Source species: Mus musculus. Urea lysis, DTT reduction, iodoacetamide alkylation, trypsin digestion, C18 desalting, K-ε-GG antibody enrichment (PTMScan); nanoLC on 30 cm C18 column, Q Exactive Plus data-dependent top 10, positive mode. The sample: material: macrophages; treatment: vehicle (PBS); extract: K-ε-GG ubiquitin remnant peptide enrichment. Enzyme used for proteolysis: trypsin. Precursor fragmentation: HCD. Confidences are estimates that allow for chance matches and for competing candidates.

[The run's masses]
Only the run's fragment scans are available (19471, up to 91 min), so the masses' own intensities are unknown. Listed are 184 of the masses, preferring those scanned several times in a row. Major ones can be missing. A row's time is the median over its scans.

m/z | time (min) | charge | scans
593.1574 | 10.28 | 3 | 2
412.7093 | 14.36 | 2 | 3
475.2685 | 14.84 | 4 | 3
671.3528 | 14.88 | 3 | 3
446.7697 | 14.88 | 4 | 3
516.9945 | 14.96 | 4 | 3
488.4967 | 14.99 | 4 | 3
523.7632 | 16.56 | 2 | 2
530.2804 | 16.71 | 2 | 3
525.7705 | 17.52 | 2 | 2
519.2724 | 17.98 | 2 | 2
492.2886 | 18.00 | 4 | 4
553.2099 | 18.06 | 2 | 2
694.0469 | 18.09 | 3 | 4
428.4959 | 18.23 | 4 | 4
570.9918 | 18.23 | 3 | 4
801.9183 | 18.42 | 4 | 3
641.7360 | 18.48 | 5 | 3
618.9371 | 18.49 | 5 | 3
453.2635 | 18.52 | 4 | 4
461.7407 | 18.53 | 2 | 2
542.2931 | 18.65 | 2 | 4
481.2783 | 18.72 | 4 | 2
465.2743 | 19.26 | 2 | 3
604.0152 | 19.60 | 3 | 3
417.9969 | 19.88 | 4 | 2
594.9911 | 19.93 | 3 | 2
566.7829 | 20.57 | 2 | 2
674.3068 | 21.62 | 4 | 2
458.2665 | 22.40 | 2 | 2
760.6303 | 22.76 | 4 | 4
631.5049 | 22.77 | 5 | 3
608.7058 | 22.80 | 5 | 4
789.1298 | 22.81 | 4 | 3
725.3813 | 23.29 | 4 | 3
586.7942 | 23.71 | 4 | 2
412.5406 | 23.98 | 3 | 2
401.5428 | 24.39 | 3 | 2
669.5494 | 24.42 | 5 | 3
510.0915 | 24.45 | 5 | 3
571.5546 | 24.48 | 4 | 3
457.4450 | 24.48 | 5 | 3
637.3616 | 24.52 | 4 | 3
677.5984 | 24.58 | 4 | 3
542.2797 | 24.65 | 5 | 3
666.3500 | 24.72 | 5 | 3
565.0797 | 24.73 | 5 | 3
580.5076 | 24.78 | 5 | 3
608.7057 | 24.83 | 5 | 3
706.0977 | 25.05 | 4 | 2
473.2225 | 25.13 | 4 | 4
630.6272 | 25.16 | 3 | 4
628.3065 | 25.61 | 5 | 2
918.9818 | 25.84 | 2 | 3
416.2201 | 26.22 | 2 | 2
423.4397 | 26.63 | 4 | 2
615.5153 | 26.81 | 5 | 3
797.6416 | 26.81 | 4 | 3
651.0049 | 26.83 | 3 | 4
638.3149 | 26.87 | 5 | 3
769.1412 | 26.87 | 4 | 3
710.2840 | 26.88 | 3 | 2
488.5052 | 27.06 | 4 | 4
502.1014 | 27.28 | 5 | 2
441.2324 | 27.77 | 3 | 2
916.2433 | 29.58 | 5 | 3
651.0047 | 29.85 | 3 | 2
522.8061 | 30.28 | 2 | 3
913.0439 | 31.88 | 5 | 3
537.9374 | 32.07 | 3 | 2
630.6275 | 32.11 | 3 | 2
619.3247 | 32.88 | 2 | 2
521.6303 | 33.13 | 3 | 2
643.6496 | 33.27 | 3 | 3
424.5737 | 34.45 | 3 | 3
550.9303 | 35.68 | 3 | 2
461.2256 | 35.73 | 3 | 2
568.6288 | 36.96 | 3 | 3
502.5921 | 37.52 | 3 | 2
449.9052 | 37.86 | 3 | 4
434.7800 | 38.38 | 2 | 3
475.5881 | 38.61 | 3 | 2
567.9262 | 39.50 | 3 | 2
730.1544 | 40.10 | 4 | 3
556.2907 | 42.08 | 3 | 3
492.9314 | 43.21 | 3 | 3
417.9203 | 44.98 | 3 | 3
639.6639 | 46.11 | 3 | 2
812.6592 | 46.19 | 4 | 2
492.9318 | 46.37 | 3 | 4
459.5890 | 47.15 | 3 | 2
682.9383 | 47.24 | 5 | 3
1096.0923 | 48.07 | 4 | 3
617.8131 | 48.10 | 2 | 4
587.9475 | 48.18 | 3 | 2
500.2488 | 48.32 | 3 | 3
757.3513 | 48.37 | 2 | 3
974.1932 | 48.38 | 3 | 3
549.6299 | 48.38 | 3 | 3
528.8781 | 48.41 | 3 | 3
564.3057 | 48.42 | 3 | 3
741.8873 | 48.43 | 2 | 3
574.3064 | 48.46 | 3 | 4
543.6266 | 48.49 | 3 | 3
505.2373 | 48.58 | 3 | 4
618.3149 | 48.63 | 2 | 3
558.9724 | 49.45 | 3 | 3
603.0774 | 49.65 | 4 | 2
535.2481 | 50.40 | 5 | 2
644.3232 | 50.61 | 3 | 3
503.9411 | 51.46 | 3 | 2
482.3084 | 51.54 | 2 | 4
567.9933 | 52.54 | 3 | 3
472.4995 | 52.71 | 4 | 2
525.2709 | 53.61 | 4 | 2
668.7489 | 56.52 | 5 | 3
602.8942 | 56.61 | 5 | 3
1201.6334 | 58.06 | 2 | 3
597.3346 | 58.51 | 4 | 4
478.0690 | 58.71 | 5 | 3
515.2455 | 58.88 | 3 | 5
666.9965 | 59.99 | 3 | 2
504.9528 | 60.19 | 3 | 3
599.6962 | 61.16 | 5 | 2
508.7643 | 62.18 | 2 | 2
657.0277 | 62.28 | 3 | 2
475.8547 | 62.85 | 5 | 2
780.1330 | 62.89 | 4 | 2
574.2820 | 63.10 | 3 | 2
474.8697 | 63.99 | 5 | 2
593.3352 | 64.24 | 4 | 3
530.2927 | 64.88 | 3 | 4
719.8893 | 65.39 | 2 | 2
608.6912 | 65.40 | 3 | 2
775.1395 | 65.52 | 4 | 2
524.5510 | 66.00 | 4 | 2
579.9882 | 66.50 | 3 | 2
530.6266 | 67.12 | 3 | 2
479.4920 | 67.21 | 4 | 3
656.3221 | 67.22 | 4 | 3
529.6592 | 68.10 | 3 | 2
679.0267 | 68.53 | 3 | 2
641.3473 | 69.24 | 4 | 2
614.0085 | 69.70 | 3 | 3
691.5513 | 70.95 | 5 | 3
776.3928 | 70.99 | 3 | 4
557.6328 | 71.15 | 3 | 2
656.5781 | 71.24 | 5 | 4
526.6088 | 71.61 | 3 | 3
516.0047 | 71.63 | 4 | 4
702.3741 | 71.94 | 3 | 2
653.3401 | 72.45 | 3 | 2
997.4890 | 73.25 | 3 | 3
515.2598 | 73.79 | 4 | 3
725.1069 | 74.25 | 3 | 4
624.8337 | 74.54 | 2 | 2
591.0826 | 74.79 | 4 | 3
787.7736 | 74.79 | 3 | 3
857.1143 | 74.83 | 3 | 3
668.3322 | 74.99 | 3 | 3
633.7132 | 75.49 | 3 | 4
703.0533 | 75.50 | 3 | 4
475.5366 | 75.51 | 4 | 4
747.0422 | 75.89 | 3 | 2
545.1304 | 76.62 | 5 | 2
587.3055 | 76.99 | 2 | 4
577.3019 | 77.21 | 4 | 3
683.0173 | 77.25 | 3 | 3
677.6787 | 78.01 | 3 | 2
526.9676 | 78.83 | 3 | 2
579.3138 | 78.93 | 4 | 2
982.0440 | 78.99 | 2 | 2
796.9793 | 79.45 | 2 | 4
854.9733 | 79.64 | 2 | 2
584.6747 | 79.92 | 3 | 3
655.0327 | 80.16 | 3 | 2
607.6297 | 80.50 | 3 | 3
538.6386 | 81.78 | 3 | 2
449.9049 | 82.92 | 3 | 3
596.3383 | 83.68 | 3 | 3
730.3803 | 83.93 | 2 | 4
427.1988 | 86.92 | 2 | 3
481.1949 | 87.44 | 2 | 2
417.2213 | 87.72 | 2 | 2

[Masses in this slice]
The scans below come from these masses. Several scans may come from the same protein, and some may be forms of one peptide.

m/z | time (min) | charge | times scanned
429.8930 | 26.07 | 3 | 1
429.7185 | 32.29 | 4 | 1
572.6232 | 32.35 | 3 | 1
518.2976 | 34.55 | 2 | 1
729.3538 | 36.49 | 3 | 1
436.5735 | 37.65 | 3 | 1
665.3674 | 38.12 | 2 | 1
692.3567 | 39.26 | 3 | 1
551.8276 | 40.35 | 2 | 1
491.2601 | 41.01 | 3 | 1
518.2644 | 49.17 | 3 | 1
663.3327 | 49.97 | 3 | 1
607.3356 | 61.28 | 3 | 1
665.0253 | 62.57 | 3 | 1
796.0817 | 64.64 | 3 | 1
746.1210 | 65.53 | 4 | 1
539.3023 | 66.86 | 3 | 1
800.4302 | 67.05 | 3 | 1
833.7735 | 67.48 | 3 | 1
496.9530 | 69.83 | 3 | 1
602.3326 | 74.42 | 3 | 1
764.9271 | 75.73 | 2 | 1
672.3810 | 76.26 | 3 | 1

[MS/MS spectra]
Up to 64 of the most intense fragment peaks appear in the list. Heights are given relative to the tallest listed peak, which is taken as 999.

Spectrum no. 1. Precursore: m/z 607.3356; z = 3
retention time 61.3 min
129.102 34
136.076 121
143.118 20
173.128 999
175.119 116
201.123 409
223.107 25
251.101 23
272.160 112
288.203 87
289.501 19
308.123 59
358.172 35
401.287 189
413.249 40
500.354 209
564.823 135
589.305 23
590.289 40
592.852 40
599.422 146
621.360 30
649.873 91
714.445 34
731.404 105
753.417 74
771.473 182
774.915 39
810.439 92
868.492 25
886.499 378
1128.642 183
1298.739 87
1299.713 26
Annotated peaks: 175.119 [y1 +R], 288.203 [y2 +L], 401.287 [y3 +I], 500.354 [y4 +V], 599.422 [y5 +V], 714.445 [y6 +D], 771.473 [y7 +G], 886.499 [y8 +D], 1128.642 [y9 +K(gg)], 564.823 [y9 2+], 621.360 [y10 2+ +L], 1298.739 [y11 +G], 649.873 [y11 2+], 731.404 [y12 2+ +Y], 774.915 [y13 2+ +S], 810.439 [y14 2+ +A], 201.123 [b2 +SL], 272.160 [b3 +A], 868.492 [y8-H2O], 173.128 [a2], 223.107 [SY-CO internal], 251.101 [SY internal], 308.123 [SYG internal], 358.172 [K(gg)D internal], 413.249 [GLK(gg) internal], 136.076 [imm(Y)]
Possible identities:
1) SLASYGLK(gg)DGDVVILR 99%

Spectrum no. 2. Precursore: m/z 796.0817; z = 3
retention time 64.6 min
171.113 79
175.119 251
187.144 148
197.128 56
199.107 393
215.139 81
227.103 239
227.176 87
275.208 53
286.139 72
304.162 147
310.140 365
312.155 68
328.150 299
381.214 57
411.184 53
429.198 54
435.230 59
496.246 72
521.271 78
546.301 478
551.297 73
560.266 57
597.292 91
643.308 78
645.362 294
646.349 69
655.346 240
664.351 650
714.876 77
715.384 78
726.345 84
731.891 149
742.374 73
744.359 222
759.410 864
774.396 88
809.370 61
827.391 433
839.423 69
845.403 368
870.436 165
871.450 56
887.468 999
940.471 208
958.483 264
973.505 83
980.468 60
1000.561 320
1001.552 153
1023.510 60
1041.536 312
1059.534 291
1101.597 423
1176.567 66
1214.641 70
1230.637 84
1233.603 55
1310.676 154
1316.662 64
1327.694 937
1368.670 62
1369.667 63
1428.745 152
Annotated peaks: 175.119 [y1 +R], 304.162 [y2 +E], 546.301 [y3 +K(gg)], 645.362 [y4 +V], 759.410 [y5 +N], 887.468 [y6 +Q], 1000.561 [y7 +L], 1101.597 [y8 +T], 551.297 [y8 2+], 1230.637 [y9 +E], 1327.694 [y10 +P], 664.351 [y10 2+], 1428.745 [y11 +T], 714.876 [y11 2+], 199.107 [b2 +TP], 286.139 [b3 +S], 597.292 [b6 +PVD], 744.359 [b7 +F], 845.403 [b8 +T], 958.483 [b9 +I], 1059.534 [b10 +T], 742.374 [y5-NH3], 870.436 [y6-NH3], 435.230 [y6-H2O 2+], 1310.676 [y10-NH3], 655.346 [y10-H2O 2+], 726.345 [b7-H2O], 827.391 [b8-H2O], 940.471 [b9-H2O], 1041.536 [b10-H2O], 1368.670 [b13-H2O], 171.113 [a2], 187.144 [TI-CO internal], 197.128 [PV internal], 215.139 [TI internal], 227.103 [PE internal], 310.140 [TPE-H2O internal], 312.155 [PVD internal], 328.150 [TPE internal], 381.214 [PSPV internal], 429.198 [TPET internal], 643.308 [PSPVDF internal], 715.384 [y11 2+ isotope], 1369.667 [b13-H2O isotope]
Possible identities:
1) TPSPVDFTITPETLQNVK(gg)ER 99%

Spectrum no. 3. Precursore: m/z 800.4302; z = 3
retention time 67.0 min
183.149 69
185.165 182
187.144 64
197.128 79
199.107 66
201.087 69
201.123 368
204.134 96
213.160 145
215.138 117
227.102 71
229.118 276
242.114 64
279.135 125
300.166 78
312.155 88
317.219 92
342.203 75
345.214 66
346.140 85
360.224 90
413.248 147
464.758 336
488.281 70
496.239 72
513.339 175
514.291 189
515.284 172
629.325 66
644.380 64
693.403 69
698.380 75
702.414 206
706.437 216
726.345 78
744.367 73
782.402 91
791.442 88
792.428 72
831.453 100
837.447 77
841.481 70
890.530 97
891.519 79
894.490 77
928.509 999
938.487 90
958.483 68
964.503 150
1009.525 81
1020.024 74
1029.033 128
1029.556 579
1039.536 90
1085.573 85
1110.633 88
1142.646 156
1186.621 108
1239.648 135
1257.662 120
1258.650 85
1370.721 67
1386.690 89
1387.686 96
Annotated peaks: 360.224 [y3 +NVK], 488.281 [y4 +Q], 702.414 [y6 +TL], 831.453 [y7 +E], 928.509 [y8 +P], 464.758 [y8 2+], 1029.556 [y9 +T], 515.284 [y9 2+], 1142.646 [y10 +I], 300.166 [b2 +GK(gg)], 413.248 [b3 +L], 514.291 [b4 +T], 698.380 [b6 +PS], 894.490 [b8 +PV], 1009.525 [b9 +D], 1257.662 [b11 +FT], 629.325 [b11 2+], 1370.721 [b12 +I], 1239.648 [b11-H2O], 187.144 [LT-CO internal], 197.128 [PV internal], 199.107 [TP internal], 215.138 [LT internal], 227.102 [PE internal], 312.155 [PVD internal], 496.239 [PSPVD internal]
Possible identities:
1) GK(gg)LTPSPVDFTITPETLQNVK 99%

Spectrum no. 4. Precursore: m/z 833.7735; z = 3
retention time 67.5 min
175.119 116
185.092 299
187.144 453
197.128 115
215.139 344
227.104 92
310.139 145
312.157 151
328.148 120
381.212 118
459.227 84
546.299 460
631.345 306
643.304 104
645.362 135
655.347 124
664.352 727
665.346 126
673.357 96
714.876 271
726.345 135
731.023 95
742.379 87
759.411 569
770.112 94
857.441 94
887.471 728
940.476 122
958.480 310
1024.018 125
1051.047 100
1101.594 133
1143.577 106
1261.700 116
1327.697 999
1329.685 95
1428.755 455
Against scan 2, this peptide measures about 113.08 Da heavier. Recurring here: scan 2's y4, y5, y6, y8, y10, y10 2+, y11 and y11 2+. Shifted by that mass: scan 2's b7 to 857.441 (b8 here), b8 to 958.480 (b9 here).
Annotated peaks: 175.119 [y1 +R], 546.299 [y3 +K(gg)E], 645.362 [y4 +V], 759.411 [y5 +N], 887.471 [y6 +Q], 1101.594 [y8 +TL], 1327.697 [y10 +PE], 664.352 [y10 2+], 1428.755 [y11 +T], 714.876 [y11 2+], 1051.047 [y17 2+], 215.139 [b2 +LT], 857.441 [b8], 958.480 [b9 +T], 742.379 [y5-NH3], 655.347 [y10-H2O 2+], 197.128 [b2-H2O], 381.212 [b4-H2O], 940.476 [b9-H2O], 187.144 [a2], 185.092 [PS internal], 227.104 [PE internal], 310.139 [TPE-H2O internal], 312.157 [PVD internal], 328.148 [TPE internal], 459.227 [PVDF internal], 643.304 [PSPVDF internal], 673.357 [PVDFTI internal]
Possible identities:
1) LTPSPVDFTITPETLQNVK(gg)ER 99%

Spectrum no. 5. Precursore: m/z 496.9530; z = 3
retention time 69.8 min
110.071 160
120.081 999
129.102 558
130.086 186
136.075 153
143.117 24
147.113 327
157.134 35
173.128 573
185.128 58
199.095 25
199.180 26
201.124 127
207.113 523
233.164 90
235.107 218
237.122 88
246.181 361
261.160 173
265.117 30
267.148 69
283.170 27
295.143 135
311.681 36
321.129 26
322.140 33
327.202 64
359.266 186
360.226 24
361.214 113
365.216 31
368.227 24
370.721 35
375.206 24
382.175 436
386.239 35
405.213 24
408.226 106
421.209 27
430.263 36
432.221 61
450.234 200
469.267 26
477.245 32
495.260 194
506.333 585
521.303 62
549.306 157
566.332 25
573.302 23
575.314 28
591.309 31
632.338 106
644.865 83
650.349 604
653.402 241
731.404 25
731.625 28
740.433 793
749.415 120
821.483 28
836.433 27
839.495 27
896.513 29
Annotated peaks: 147.113 [y1 +K], 246.181 [y2 +V], 359.266 [y3 +L], 506.333 [y4 +F], 653.402 [y5 +F], 327.202 [y5 2+], 740.433 [y6 +S], 370.721 [y6 2+], 839.495 [y7 +V], 896.513 [y8 +G], 644.865 [y11 2+ +KTY], 201.124 [b2 +SL], 430.263 [b4 +KT], 650.349 [b6 +YG], 749.415 [b7 +V], 375.206 [b7 2+], 129.102 [y1-H2O], 130.086 [y1-NH3], 821.483 [y7-H2O], 575.314 [b5-H2O], 632.338 [b6-H2O], 731.404 [b7-H2O], 173.128 [a2], 207.113 [SF-CO internal], 233.164 [FL-CO internal], 235.107 [SF internal], 237.122 [TY-CO internal], 261.160 [FL internal], 265.117 [TY internal], 267.148 [FF-CO internal], 295.143 [FF internal], 322.140 [TYG internal], 360.226 [FLV internal], 382.175 [SFF internal], 408.226 [FFL internal], 421.209 [TYGV internal], 450.234 [KTYG internal], 495.260 [SFFL internal], 120.081 [imm(F)], 136.075 [imm(Y)]
Possible identities:
1) SLKTYGVSFFLVK 99%

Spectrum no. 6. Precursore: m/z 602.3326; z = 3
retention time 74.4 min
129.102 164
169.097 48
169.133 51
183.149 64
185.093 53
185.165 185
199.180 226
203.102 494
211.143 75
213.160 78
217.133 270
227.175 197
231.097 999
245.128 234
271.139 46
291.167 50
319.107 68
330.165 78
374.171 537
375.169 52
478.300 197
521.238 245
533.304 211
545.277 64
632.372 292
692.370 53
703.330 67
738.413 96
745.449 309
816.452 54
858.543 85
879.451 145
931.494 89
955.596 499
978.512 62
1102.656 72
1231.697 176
Annotated peaks: 291.167 [y3 +GSK], 533.304 [y4 +K(gg)], 632.372 [y5 +V], 745.449 [y6 +L], 858.543 [y7 +L], 955.596 [y8 +P], 478.300 [y8 2+], 1102.656 [y9 +F], 1231.697 [y10 +E], 738.413 [y12 2+ +PF], 231.097 [b2 +TE], 330.165 [b3 +V], 703.330 [b6 +PFE], 129.102 [y1-H2O], 203.102 [a2], 183.149 [PL-CO internal], 185.165 [LV-CO internal], 199.180 [LL-CO internal], 211.143 [PL internal], 213.160 [LV internal], 217.133 [PF-CO internal], 227.175 [LL internal], 245.128 [PF internal], 374.171 [PFE internal], 521.238 [PFEF internal]
Possible identities:
1) TEVPFEFPLLVK(gg)GSK 99%

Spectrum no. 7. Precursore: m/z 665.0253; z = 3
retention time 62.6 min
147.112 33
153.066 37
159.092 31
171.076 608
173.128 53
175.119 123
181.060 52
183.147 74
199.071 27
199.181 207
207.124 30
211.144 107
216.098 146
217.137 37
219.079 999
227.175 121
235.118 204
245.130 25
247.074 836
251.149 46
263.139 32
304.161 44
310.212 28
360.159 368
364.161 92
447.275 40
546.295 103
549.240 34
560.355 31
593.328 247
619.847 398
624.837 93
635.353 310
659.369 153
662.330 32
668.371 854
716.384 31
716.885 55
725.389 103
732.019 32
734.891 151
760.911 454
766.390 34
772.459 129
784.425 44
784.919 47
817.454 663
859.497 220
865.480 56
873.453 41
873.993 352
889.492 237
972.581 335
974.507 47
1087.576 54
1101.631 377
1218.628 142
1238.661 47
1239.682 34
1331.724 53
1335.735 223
Annotated peaks: 175.119 [y1 +R], 304.161 [y2 +E], 546.295 [y3 +K(gg)], 772.459 [y5 +LL], 859.497 [y6 +S], 972.581 [y7 +L], 1101.631 [y8 +E], 619.847 [y9 2+ +H], 1335.735 [y10 +P], 668.371 [y10 2+], 725.389 [y11 2+ +N], 760.911 [y12 2+ +A], 817.454 [y13 2+ +L], 873.993 [y14 2+ +L], 247.074 [b2 +DM], 360.159 [b3 +L], 659.369 [y10-H2O 2+], 716.384 [y11-H2O 2+], 716.885 [y11-NH3 2+], 865.480 [y14-NH3 2+], 219.079 [a2], 199.181 [LL-CO internal], 207.124 [PH-CO internal], 217.137 [ML-CO internal], 227.175 [LL internal], 235.118 [PH internal], 245.130 [ML internal], 364.161 [PHE internal]
Possible identities:
1) DMLLANPHELSLLK(gg)ER 99%

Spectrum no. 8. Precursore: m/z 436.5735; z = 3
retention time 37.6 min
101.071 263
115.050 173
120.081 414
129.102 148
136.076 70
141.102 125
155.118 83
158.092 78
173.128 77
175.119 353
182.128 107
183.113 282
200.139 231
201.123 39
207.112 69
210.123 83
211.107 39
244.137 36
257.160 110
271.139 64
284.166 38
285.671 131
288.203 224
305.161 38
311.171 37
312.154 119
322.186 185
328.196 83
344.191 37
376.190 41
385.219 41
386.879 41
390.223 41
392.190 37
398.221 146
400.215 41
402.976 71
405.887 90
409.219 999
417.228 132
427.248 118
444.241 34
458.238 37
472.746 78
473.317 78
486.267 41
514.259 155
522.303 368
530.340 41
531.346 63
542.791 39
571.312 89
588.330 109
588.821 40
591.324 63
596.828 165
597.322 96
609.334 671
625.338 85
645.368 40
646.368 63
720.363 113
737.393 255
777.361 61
Annotated peaks: 175.119 [y1 +R], 322.186 [y2 +F], 409.219 [y3 +S], 522.303 [y4 +L], 609.334 [y5 +S], 737.393 [y6 +Q], 158.092 [y1-NH3], 305.161 [y2-NH3], 392.190 [y3-NH3], 591.324 [y5-H2O], 720.363 [y6-NH3], 210.123 [b2-H2O], 211.107 [b2-NH3], 311.171 [b3-H2O], 312.154 [b3-NH3], 101.071 [a1], 200.139 [a2], 173.128 [VT-CO internal], 183.113 [VT-H2O internal], 201.123 [VT internal], 344.191 [TK(gg) internal], 458.238 [K(gg)QS internal], 120.081 [imm(F)]
Possible identities:
1) QVTK(gg)QSLSFR 99%

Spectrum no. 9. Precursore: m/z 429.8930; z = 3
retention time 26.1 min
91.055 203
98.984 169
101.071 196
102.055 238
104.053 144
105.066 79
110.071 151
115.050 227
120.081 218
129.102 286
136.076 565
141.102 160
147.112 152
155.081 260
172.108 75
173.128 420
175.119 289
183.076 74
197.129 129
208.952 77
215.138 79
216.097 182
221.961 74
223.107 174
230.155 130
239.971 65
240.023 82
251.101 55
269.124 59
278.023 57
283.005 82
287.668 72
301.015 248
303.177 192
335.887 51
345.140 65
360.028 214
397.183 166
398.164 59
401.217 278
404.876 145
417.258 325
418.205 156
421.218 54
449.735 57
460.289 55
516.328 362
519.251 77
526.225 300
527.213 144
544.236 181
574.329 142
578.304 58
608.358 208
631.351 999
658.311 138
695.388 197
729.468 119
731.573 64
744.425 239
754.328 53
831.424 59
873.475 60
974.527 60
Annotated peaks: 175.119 [y1 +R], 417.258 [y2 +K(gg)], 516.328 [y3 +V], 631.351 [y4 +D], 744.425 [y5 +L], 873.475 [y6 +E], 544.236 [b5], 183.076 [b2-NH3], 269.124 [b3-H2O], 397.183 [b4-H2O], 398.164 [b4-NH3], 526.225 [b5-H2O], 527.213 [b5-NH3], 754.328 [b7-H2O], 101.071 [a1], 172.108 [a2], 345.140 [SQE internal], 102.055 [imm(E)]
Possible identities:
1) QASQELDVK(gg)R 99%

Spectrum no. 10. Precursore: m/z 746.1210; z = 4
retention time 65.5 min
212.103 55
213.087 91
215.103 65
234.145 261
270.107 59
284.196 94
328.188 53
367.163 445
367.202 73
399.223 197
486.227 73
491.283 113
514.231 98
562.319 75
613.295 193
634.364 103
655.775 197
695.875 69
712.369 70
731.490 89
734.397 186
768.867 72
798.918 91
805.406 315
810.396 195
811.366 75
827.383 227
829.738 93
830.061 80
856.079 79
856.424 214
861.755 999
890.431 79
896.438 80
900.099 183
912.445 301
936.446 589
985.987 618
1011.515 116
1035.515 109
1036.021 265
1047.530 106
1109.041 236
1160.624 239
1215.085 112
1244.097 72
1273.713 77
Annotated peaks: 234.145 [y2 +SK], 491.283 [y5 +SAV], 562.319 [y6 +A], 805.406 [y8 +NE], 1047.530 [y9 +K(gg)], 1160.624 [y10 +L], 1273.713 [y11 +I], 734.397 [y13 2+ +GH], 798.918 [y14 2+ +E], 856.424 [y15 2+ +D], 936.446 [y16 2+ +C(cam)], 985.987 [y17 2+ +V], 1035.515 [y18 2+ +V], 1109.041 [y19 2+ +F], 1215.085 [y21 2+ +PD], 810.396 [y21 3+], 861.755 [y23 3+ +PG], 900.099 [y24 3+ +D], 284.196 [b3 +ALV], 399.223 [b4 +D], 912.445 [b9], 1011.515 [b10 +V], 213.087 [DP internal], 215.103 [VD internal], 270.107 [DPG internal], 328.188 [LVD internal], 367.163 [DPGP internal], 486.227 [K(gg)NE internal], 514.231 [PGPDF internal], 613.295 [PGPDFV internal], 1036.021 [y18 2+ isotope]
Possible identities:
1) ALVDPGPDFVVC(cam)DEGHILK(gg)NEASAVSK 99%

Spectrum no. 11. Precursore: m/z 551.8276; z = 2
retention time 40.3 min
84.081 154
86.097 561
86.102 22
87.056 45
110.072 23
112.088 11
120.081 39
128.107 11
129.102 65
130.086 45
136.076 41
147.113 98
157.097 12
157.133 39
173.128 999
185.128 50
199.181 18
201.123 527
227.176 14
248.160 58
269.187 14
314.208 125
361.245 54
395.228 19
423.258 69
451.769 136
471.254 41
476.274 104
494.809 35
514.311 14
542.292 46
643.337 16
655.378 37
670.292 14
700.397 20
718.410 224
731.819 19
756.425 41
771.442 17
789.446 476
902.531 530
Annotated peaks: 147.113 [y1 +K], 248.160 [y2 +T], 361.245 [y3 +L], 476.274 [y4 +D], 718.410 [y5 +K(gg)], 789.446 [y6 +A], 395.228 [y6 2+], 902.531 [y7 +L], 451.769 [y7 2+], 201.123 [b2 +SL], 314.208 [b3 +L], 129.102 [y1-H2O], 130.086 [y1-NH3], 700.397 [y5-H2O], 771.442 [y6-H2O], 173.128 [a2], 157.133 [LA-CO internal], 185.128 [LA internal], 199.181 [LL-CO internal], 227.176 [LL internal], 471.254 [K(gg)DL internal], 542.292 [LAK(gg)D internal], 84.081 [imm(K-NH3)], 86.097 [imm(L/I)]
Possible identities:
1) SLLAK(gg)DLTK 99%

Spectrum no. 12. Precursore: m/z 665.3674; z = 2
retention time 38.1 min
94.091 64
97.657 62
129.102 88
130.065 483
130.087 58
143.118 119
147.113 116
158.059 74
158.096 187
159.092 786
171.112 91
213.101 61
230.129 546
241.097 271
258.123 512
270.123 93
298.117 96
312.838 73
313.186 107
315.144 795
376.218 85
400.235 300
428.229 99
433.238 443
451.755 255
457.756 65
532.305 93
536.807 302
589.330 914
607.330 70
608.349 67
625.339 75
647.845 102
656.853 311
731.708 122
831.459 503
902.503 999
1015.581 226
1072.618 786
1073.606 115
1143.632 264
Annotated peaks: 147.113 [y1 +K], 376.218 [y3 +TQ], 433.238 [y4 +G], 532.305 [y5 +V], 589.330 [y6 +G], 831.459 [y7 +K(gg)], 902.503 [y8 +A], 451.755 [y8 2+], 1015.581 [y9 +I], 1072.618 [y10 +G], 536.807 [y10 2+], 1143.632 [y11 +A], 258.123 [b2 +WA], 315.144 [b3 +G], 428.229 [b4 +I], 129.102 [y1-H2O], 130.087 [y1-NH3], 230.129 [a2], 400.235 [a4], 656.853 [p-NH3 2+], 143.118 [GI-CO internal], 171.112 [GI internal], 313.186 [AGIA internal], 159.092 [imm(W)]
Possible identities:
1) WAGIAK(gg)GVGTQK 99%

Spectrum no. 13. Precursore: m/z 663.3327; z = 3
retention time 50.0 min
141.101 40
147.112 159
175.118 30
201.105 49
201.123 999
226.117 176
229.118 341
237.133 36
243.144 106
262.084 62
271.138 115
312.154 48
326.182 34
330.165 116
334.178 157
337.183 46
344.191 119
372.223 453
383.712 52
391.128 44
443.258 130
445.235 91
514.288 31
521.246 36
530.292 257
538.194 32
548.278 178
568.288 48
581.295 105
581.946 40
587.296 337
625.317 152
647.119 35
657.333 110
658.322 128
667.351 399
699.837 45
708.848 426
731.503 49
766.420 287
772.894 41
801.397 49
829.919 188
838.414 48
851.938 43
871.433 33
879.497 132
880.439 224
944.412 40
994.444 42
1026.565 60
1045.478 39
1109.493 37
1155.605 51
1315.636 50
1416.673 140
Annotated peaks: 147.112 [y1 +K], 372.223 [y3 +PQ], 443.258 [y4 +A], 530.292 [y5 +S], 667.351 [y6 +H], 334.178 [y6 2+], 766.420 [y7 +V], 383.712 [y7 2+], 879.497 [y8 +I], 1026.565 [y9 +F], 1155.605 [y10 +E], 1315.636 [y11 +C(cam)], 658.322 [y11 2+], 1416.673 [y12 +T], 708.848 [y12 2+], 829.919 [y13 2+ +K(gg)], 880.439 [y14 2+ +T], 587.296 [y14 3+], 229.118 [b2 +DL], 330.165 [b3 +T], 337.183 [b5 2+ +K(gg)T], 1109.493 [b8 +C(cam)EF], 699.837 [y12-H2O 2+], 871.433 [y14-H2O 2+], 312.154 [b3-H2O], 944.412 [b7-H2O], 201.123 [a2], 657.333 [p-H2O 3+], 226.117 [PQ internal], 237.133 [VH internal], 262.084 [TC(cam) internal], 326.182 [TK(gg)-H2O internal], 344.191 [TK(gg) internal], 391.128 [TC(cam)E internal], 445.235 [TK(gg)T internal], 538.194 [TC(cam)EF internal]
Possible identities:
1) DLTK(gg)TC(cam)EFIVHSAPQK 99%

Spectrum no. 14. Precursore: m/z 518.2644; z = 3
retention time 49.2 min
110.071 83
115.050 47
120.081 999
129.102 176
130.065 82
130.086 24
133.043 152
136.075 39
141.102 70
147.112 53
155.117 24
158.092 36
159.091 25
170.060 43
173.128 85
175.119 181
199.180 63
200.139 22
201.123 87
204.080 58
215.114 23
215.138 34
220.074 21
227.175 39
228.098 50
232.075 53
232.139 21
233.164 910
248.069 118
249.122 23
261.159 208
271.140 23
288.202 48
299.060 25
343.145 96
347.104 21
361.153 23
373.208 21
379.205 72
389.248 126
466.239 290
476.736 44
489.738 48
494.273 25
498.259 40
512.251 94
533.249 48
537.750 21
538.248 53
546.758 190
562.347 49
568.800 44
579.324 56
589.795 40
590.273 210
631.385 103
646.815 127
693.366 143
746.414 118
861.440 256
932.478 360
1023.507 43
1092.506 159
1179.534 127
Annotated peaks: 175.119 [y1 +R], 288.202 [y2 +L], 389.248 [y3 +T], 631.385 [y4 +K(gg)], 746.414 [y5 +D], 861.440 [y6 +D], 932.478 [y7 +A], 1092.506 [y8 +C(cam)], 546.758 [y8 2+], 1179.534 [y9 +S], 590.273 [y9 2+], 646.815 [y10 2+ +L], 261.159 [b2 +FI], 158.092 [y1-NH3], 537.750 [y8-H2O 2+], 538.248 [y8-NH3 2+], 233.164 [a2], 173.128 [LS-CO internal], 199.180 [IL-CO internal], 201.123 [LS internal], 204.080 [C(cam)A-CO internal], 215.138 [TL internal], 220.074 [SC(cam)-CO internal], 227.175 [IL internal], 232.075 [C(cam)A internal], 248.069 [SC(cam) internal], 343.145 [LSC(cam)-H2O internal], 361.153 [LSC(cam) internal], 120.081 [imm(F)], 133.043 [imm(C(cam))]
Possible identities:
1) FILSC(cam)ADDK(gg)TLR 99%

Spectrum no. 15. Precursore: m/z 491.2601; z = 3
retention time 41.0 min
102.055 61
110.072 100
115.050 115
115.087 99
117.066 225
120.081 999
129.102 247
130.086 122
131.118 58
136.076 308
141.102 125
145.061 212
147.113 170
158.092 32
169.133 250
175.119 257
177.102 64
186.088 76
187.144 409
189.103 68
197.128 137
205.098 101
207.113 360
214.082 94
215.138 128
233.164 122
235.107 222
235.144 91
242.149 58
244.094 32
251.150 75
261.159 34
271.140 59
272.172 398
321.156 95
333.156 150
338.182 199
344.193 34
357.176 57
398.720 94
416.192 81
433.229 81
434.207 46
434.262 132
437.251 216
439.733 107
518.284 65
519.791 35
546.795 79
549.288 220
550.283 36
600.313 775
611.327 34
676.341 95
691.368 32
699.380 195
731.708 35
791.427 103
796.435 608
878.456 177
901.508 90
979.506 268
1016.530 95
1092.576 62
Annotated peaks: 175.119 [y1 +R], 338.182 [y2 +Y], 437.251 [y3 +V], 600.313 [y4 +Y], 699.380 [y5 +V], 796.435 [y6 +P], 398.720 [y6 2+], 519.791 [y7 2+ +K(gg)], 205.098 [b2 +FG], 333.156 [b3 +Q], 434.207 [b4 +T], 676.341 [b5 +K(gg)], 158.092 [y1-NH3], 321.156 [y2-NH3], 416.192 [b4-H2O], 177.102 [a2], 169.133 [PV-CO internal], 186.088 [GQ internal], 197.128 [PV internal], 344.193 [TK(gg) internal], 120.081 [imm(F)], 136.076 [imm(Y)]
Possible identities:
1) FGQTK(gg)PVYVYR 99%

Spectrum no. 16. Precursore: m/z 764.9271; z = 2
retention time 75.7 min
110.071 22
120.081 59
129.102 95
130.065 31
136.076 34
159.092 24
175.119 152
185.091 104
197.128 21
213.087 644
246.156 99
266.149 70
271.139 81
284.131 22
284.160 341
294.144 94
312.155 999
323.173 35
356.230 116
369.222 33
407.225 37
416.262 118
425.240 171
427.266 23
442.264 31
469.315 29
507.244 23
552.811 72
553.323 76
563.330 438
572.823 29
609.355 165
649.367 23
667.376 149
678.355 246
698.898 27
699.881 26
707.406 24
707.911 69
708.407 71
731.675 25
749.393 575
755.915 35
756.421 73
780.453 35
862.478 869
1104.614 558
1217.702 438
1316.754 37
Annotated peaks: none made
Possible identities: not identified

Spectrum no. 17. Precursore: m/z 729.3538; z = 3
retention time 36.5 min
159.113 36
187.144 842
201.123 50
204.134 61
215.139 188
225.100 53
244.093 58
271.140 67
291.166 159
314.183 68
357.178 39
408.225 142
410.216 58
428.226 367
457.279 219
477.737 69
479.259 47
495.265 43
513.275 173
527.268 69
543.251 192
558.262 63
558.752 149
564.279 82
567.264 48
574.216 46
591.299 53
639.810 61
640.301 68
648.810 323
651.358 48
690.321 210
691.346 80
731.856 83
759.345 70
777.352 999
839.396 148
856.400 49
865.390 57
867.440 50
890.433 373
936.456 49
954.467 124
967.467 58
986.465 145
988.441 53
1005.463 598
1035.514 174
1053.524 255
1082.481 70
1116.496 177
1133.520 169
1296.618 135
Annotated peaks: 204.134 [y2 +GK], 291.166 [y3 +S], 428.226 [y4 +H], 543.251 [y5 +D], 690.321 [y6 +F], 777.352 [y7 +S], 890.433 [y8 +I], 1005.463 [y9 +D], 1133.520 [y10 +Q], 567.264 [y10 2+], 865.390 [y16 2+], 986.465 [y17 2+ +K(gg)], 215.139 [b2 +TL], 457.279 [b3 +K(gg)], 651.358 [b5 +GH], 867.440 [b7 +TD], 954.467 [b8 +S], 477.737 [b8 2+], 1053.524 [b9 +V], 527.268 [b9 2+], 591.299 [b10 2+ +Q], 1296.618 [b11 +D], 648.810 [b11 2+], 410.216 [y4-H2O], 759.345 [y7-H2O], 988.441 [y9-NH3], 1116.496 [y10-NH3], 558.262 [y10-H2O 2+], 558.752 [y10-NH3 2+], 936.456 [b8-H2O], 1035.514 [b9-H2O], 639.810 [b11-H2O 2+], 640.301 [b11-NH3 2+], 187.144 [a2], 201.123 [IS internal], 225.100 [HS internal], 244.093 [QD internal], 357.178 [QDI internal]
Possible identities:
1) TLK(gg)GHTDSVQDISFDHSGK 99%

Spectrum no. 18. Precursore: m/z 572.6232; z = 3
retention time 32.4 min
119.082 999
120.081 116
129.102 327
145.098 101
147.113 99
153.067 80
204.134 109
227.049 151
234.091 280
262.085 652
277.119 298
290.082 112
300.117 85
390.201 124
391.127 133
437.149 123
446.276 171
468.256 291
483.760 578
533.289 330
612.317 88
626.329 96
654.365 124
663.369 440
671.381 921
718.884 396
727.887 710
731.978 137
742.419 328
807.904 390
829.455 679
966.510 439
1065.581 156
Annotated peaks: 147.113 [y1 +K], 204.134 [y2 +G], 446.276 [y3 +K(gg)], 671.381 [y5 +PQ], 742.419 [y6 +A], 829.455 [y7 +S], 966.510 [y8 +H], 483.760 [y8 2+], 1065.581 [y9 +V], 533.289 [y9 2+], 663.369 [y11 2+ +FI], 727.887 [y12 2+ +E], 807.904 [y13 2+ +C(cam)], 262.085 [b2 +TC(cam)], 391.127 [b3 +E], 129.102 [y1-H2O], 654.365 [y5-NH3], 718.884 [y12-H2O 2+], 234.091 [a2], 277.119 [EF internal], 290.082 [C(cam)E internal], 390.201 [EFI internal], 437.149 [C(cam)EF internal], 468.256 [PQK(gg) internal], 120.081 [imm(F)]
Possible identities:
1) TC(cam)EFIVHSAPQK(gg)GK 99%

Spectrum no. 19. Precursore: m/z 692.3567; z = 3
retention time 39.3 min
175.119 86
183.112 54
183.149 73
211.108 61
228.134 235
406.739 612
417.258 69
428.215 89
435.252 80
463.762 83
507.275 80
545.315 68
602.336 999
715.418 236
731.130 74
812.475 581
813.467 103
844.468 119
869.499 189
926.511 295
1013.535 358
Annotated peaks: 175.119 [y1 +R], 417.258 [y2 +K(gg)], 545.315 [y3 +Q], 602.336 [y4 +G], 715.418 [y5 +L], 812.475 [y6 +P], 406.739 [y6 2+], 869.499 [y7 +G], 435.252 [y7 2+], 926.511 [y8 +G], 463.762 [y8 2+], 1013.535 [y9 +S], 507.275 [y9 2+], 228.134 [b2 +LN], 428.215 [b4 +EA], 211.108 [b2-NH3]
Possible identities:
1) LNEAKEEFTSGGPLGQK(gg)R 99%

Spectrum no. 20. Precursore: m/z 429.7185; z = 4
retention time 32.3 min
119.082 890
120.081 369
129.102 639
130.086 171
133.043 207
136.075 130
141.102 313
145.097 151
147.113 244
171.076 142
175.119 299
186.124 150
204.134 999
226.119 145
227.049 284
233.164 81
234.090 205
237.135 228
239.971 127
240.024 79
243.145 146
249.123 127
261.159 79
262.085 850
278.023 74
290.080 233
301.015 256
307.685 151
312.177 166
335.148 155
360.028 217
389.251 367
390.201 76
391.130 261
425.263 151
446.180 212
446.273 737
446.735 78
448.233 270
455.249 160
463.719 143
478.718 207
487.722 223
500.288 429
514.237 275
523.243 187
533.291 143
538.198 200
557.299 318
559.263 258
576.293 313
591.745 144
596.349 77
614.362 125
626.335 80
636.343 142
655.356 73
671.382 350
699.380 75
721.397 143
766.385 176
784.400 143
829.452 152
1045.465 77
Same neutral mass as scan 18, at another charge and at about the same time. Recurring here: that scan's b2, b3, y1, y2, y3, y5, y7 and y9 2+.
Annotated peaks: 147.113 [y1 +K], 204.134 [y2 +G], 446.273 [y3 +K(gg)], 671.382 [y5 +PQ], 829.452 [y7 +SA], 533.291 [y9 2+ +VH], 262.085 [b2 +TC(cam)], 391.130 [b3 +E], 538.198 [b4 +F], 487.722 [b8 2+], 1045.465 [b9 +A], 523.243 [b9 2+], 129.102 [y1-H2O], 130.086 [y1-NH3], 186.124 [y2-H2O], 557.299 [y4-NH3], 478.718 [b8-H2O 2+], 514.237 [b9-H2O 2+], 234.090 [a2], 390.201 [EFI internal], 120.081 [imm(F)], 133.043 [imm(C(cam))]
Possible identities:
1) TC(cam)EFIVHSAPQK(gg)GK 99%

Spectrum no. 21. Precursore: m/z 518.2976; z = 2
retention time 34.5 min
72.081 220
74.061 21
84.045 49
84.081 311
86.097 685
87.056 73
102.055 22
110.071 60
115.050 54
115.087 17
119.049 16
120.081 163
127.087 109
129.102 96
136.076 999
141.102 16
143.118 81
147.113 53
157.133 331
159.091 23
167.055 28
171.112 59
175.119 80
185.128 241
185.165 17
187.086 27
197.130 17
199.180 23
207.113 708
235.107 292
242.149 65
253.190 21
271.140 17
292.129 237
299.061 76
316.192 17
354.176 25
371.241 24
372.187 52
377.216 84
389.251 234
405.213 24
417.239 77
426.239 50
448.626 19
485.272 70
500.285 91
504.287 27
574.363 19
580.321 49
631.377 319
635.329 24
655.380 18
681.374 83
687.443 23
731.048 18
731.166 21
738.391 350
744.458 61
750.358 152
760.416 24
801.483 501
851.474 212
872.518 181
Annotated peaks: 147.113 [y1 +K], 389.251 [y2 +K(gg)], 631.377 [y4 +LE], 316.192 [y4 2+], 744.458 [y5 +L], 801.483 [y6 +G], 872.518 [y7 +A], 235.107 [b2 +YA], 292.129 [b3 +G], 405.213 [b4 +L], 129.102 [y1-H2O], 371.241 [y2-H2O], 500.285 [b5-H2O], 207.113 [a2], 377.216 [a4], 143.118 [GL-CO internal], 171.112 [GL internal], 242.149 [AGL internal], 354.176 [EK(gg)-H2O internal], 372.187 [EK(gg) internal], 485.272 [LEK(gg) internal], 84.045 [imm(E-H2O)], 84.081 [imm(K-NH3)], 86.097 [imm(L/I)], 102.055 [imm(E)], 136.076 [imm(Y)]
Possible identities:
1) YAGLLEK(gg)K 98%

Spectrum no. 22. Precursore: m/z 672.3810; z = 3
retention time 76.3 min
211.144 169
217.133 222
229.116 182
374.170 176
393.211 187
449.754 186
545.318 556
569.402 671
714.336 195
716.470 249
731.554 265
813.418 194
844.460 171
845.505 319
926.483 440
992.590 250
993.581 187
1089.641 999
Annotated peaks: 569.402 [y5], 716.470 [y6 +F], 845.505 [y7 +E], 992.590 [y8 +F], 1089.641 [y9 +P], 545.318 [y9 2+], 211.144 [b2 +IP], 926.483 [b8], 229.116 [EV internal], 374.170 [PFE internal]
Possible identities:
1) IPSGK(gg)TEVPFEFPLLVK 90%

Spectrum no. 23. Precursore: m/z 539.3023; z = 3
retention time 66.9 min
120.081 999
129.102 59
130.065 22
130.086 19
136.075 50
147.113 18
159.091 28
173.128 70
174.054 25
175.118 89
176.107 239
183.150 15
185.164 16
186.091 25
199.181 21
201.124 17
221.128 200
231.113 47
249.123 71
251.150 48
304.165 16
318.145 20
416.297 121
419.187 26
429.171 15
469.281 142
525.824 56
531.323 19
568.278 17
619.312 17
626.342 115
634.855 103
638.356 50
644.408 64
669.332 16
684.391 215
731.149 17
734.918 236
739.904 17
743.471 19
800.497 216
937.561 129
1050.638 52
Annotated peaks: 175.118 [y1 +R], 416.297 [y3 +KL], 531.323 [y4 +D], 644.408 [y5 +L], 743.471 [y6 +V], 800.497 [y7 +G], 937.561 [y8 +H], 469.281 [y8 2+], 1050.638 [y9 +L], 525.824 [y9 2+], 634.855 [y10 2+ +W(diox)], 684.391 [y11 2+ +V], 734.918 [y12 2+ +T], 249.123 [b2 +FT], 626.342 [y10-NH3 2+], 231.113 [b2-H2O], 221.128 [a2], 173.128 [TV-CO internal], 201.124 [TV internal], 251.150 [LH internal], 318.145 [VW(diox) internal], 120.081 [imm(F)], 159.091 [imm(W)]
Possible identities:
1) FTVW(diox)LHGVLDKLR 90%

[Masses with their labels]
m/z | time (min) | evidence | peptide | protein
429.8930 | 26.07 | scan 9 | QASQELDVK(gg)R | Atrx
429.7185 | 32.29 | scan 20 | TC(cam)EFIVHSAPQK(gg)GK | Vps26c
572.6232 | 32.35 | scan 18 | TC(cam)EFIVHSAPQK(gg)GK | Vps26c
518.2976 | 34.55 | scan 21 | YAGLLEK(gg)K | Pafah1b1
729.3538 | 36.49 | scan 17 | TLK(gg)GHTDSVQDISFDHSGK | Pafah1b1
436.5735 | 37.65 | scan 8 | QVTK(gg)QSLSFR | Atrx
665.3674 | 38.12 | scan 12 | WAGIAK(gg)GVGTQK | Ddi2
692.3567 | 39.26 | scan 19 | LNEAKEEFTSGGPLGQK(gg)R | Pafah1b1
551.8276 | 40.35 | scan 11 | SLLAK(gg)DLTK | Vps26c
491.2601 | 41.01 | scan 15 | FGQTK(gg)PVYVYR | Atrx
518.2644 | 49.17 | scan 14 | FILSC(cam)ADDK(gg)TLR | Pafah1b1
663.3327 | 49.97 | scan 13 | DLTK(gg)TC(cam)EFIVHSAPQK | Vps26c
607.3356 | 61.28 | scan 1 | SLASYGLK(gg)DGDVVILR | Ddi2
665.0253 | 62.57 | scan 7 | DMLLANPHELSLLK(gg)ER | Ddi2
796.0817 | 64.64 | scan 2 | TPSPVDFTITPETLQNVK(gg)ER | Vps26c
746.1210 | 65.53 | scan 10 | ALVDPGPDFVVC(cam)DEGHILK(gg)NEASAVSK | Atrx
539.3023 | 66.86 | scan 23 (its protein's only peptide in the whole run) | FTVW(diox)LHGVLDKLR | Zc3h14 (rests on one peptide)
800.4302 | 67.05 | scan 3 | GK(gg)LTPSPVDFTITPETLQNVK | Vps26c
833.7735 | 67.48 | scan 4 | LTPSPVDFTITPETLQNVK(gg)ER | Vps26c
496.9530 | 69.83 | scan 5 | SLKTYGVSFFLVK | Tln1
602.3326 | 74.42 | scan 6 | TEVPFEFPLLVK(gg)GSK | Vps26c
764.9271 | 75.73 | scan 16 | not assigned | -
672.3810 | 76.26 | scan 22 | IPSGK(gg)TEVPFEFPLLVK | Vps26c

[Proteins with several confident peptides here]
- Scans 1, 7 and 12: 3 peptides of Protein DDI1 homolog 2 (Ddi2, A2ADY9). These scans cover residues 60-75, 140-155 and 278-289 of its 399 residues.
- Scans 2, 3, 4, 6, 11, 13, 18, 20 and 22: 8 peptides of Vacuolar protein sorting-associated protein 26C (Vps26c, O35075). These scans cover residues 84-103 and 127-170 of its 297 residues.
- Scans 8, 9, 10 and 15: 4 peptides of Transcriptional regulator ATRX (Atrx, Q61687). These scans cover residues 1692-1718, 2137-2147, 2162-2171 and 2360-2369 of its 2476 residues.
- Scans 14, 17, 19 and 21: 4 peptides of Platelet-activating factor acetylhydrolase IB subunit beta (Pafah1b1, P63005). These scans cover residues 47-54, 72-89, 145-163 and 352-363 of its 410 residues.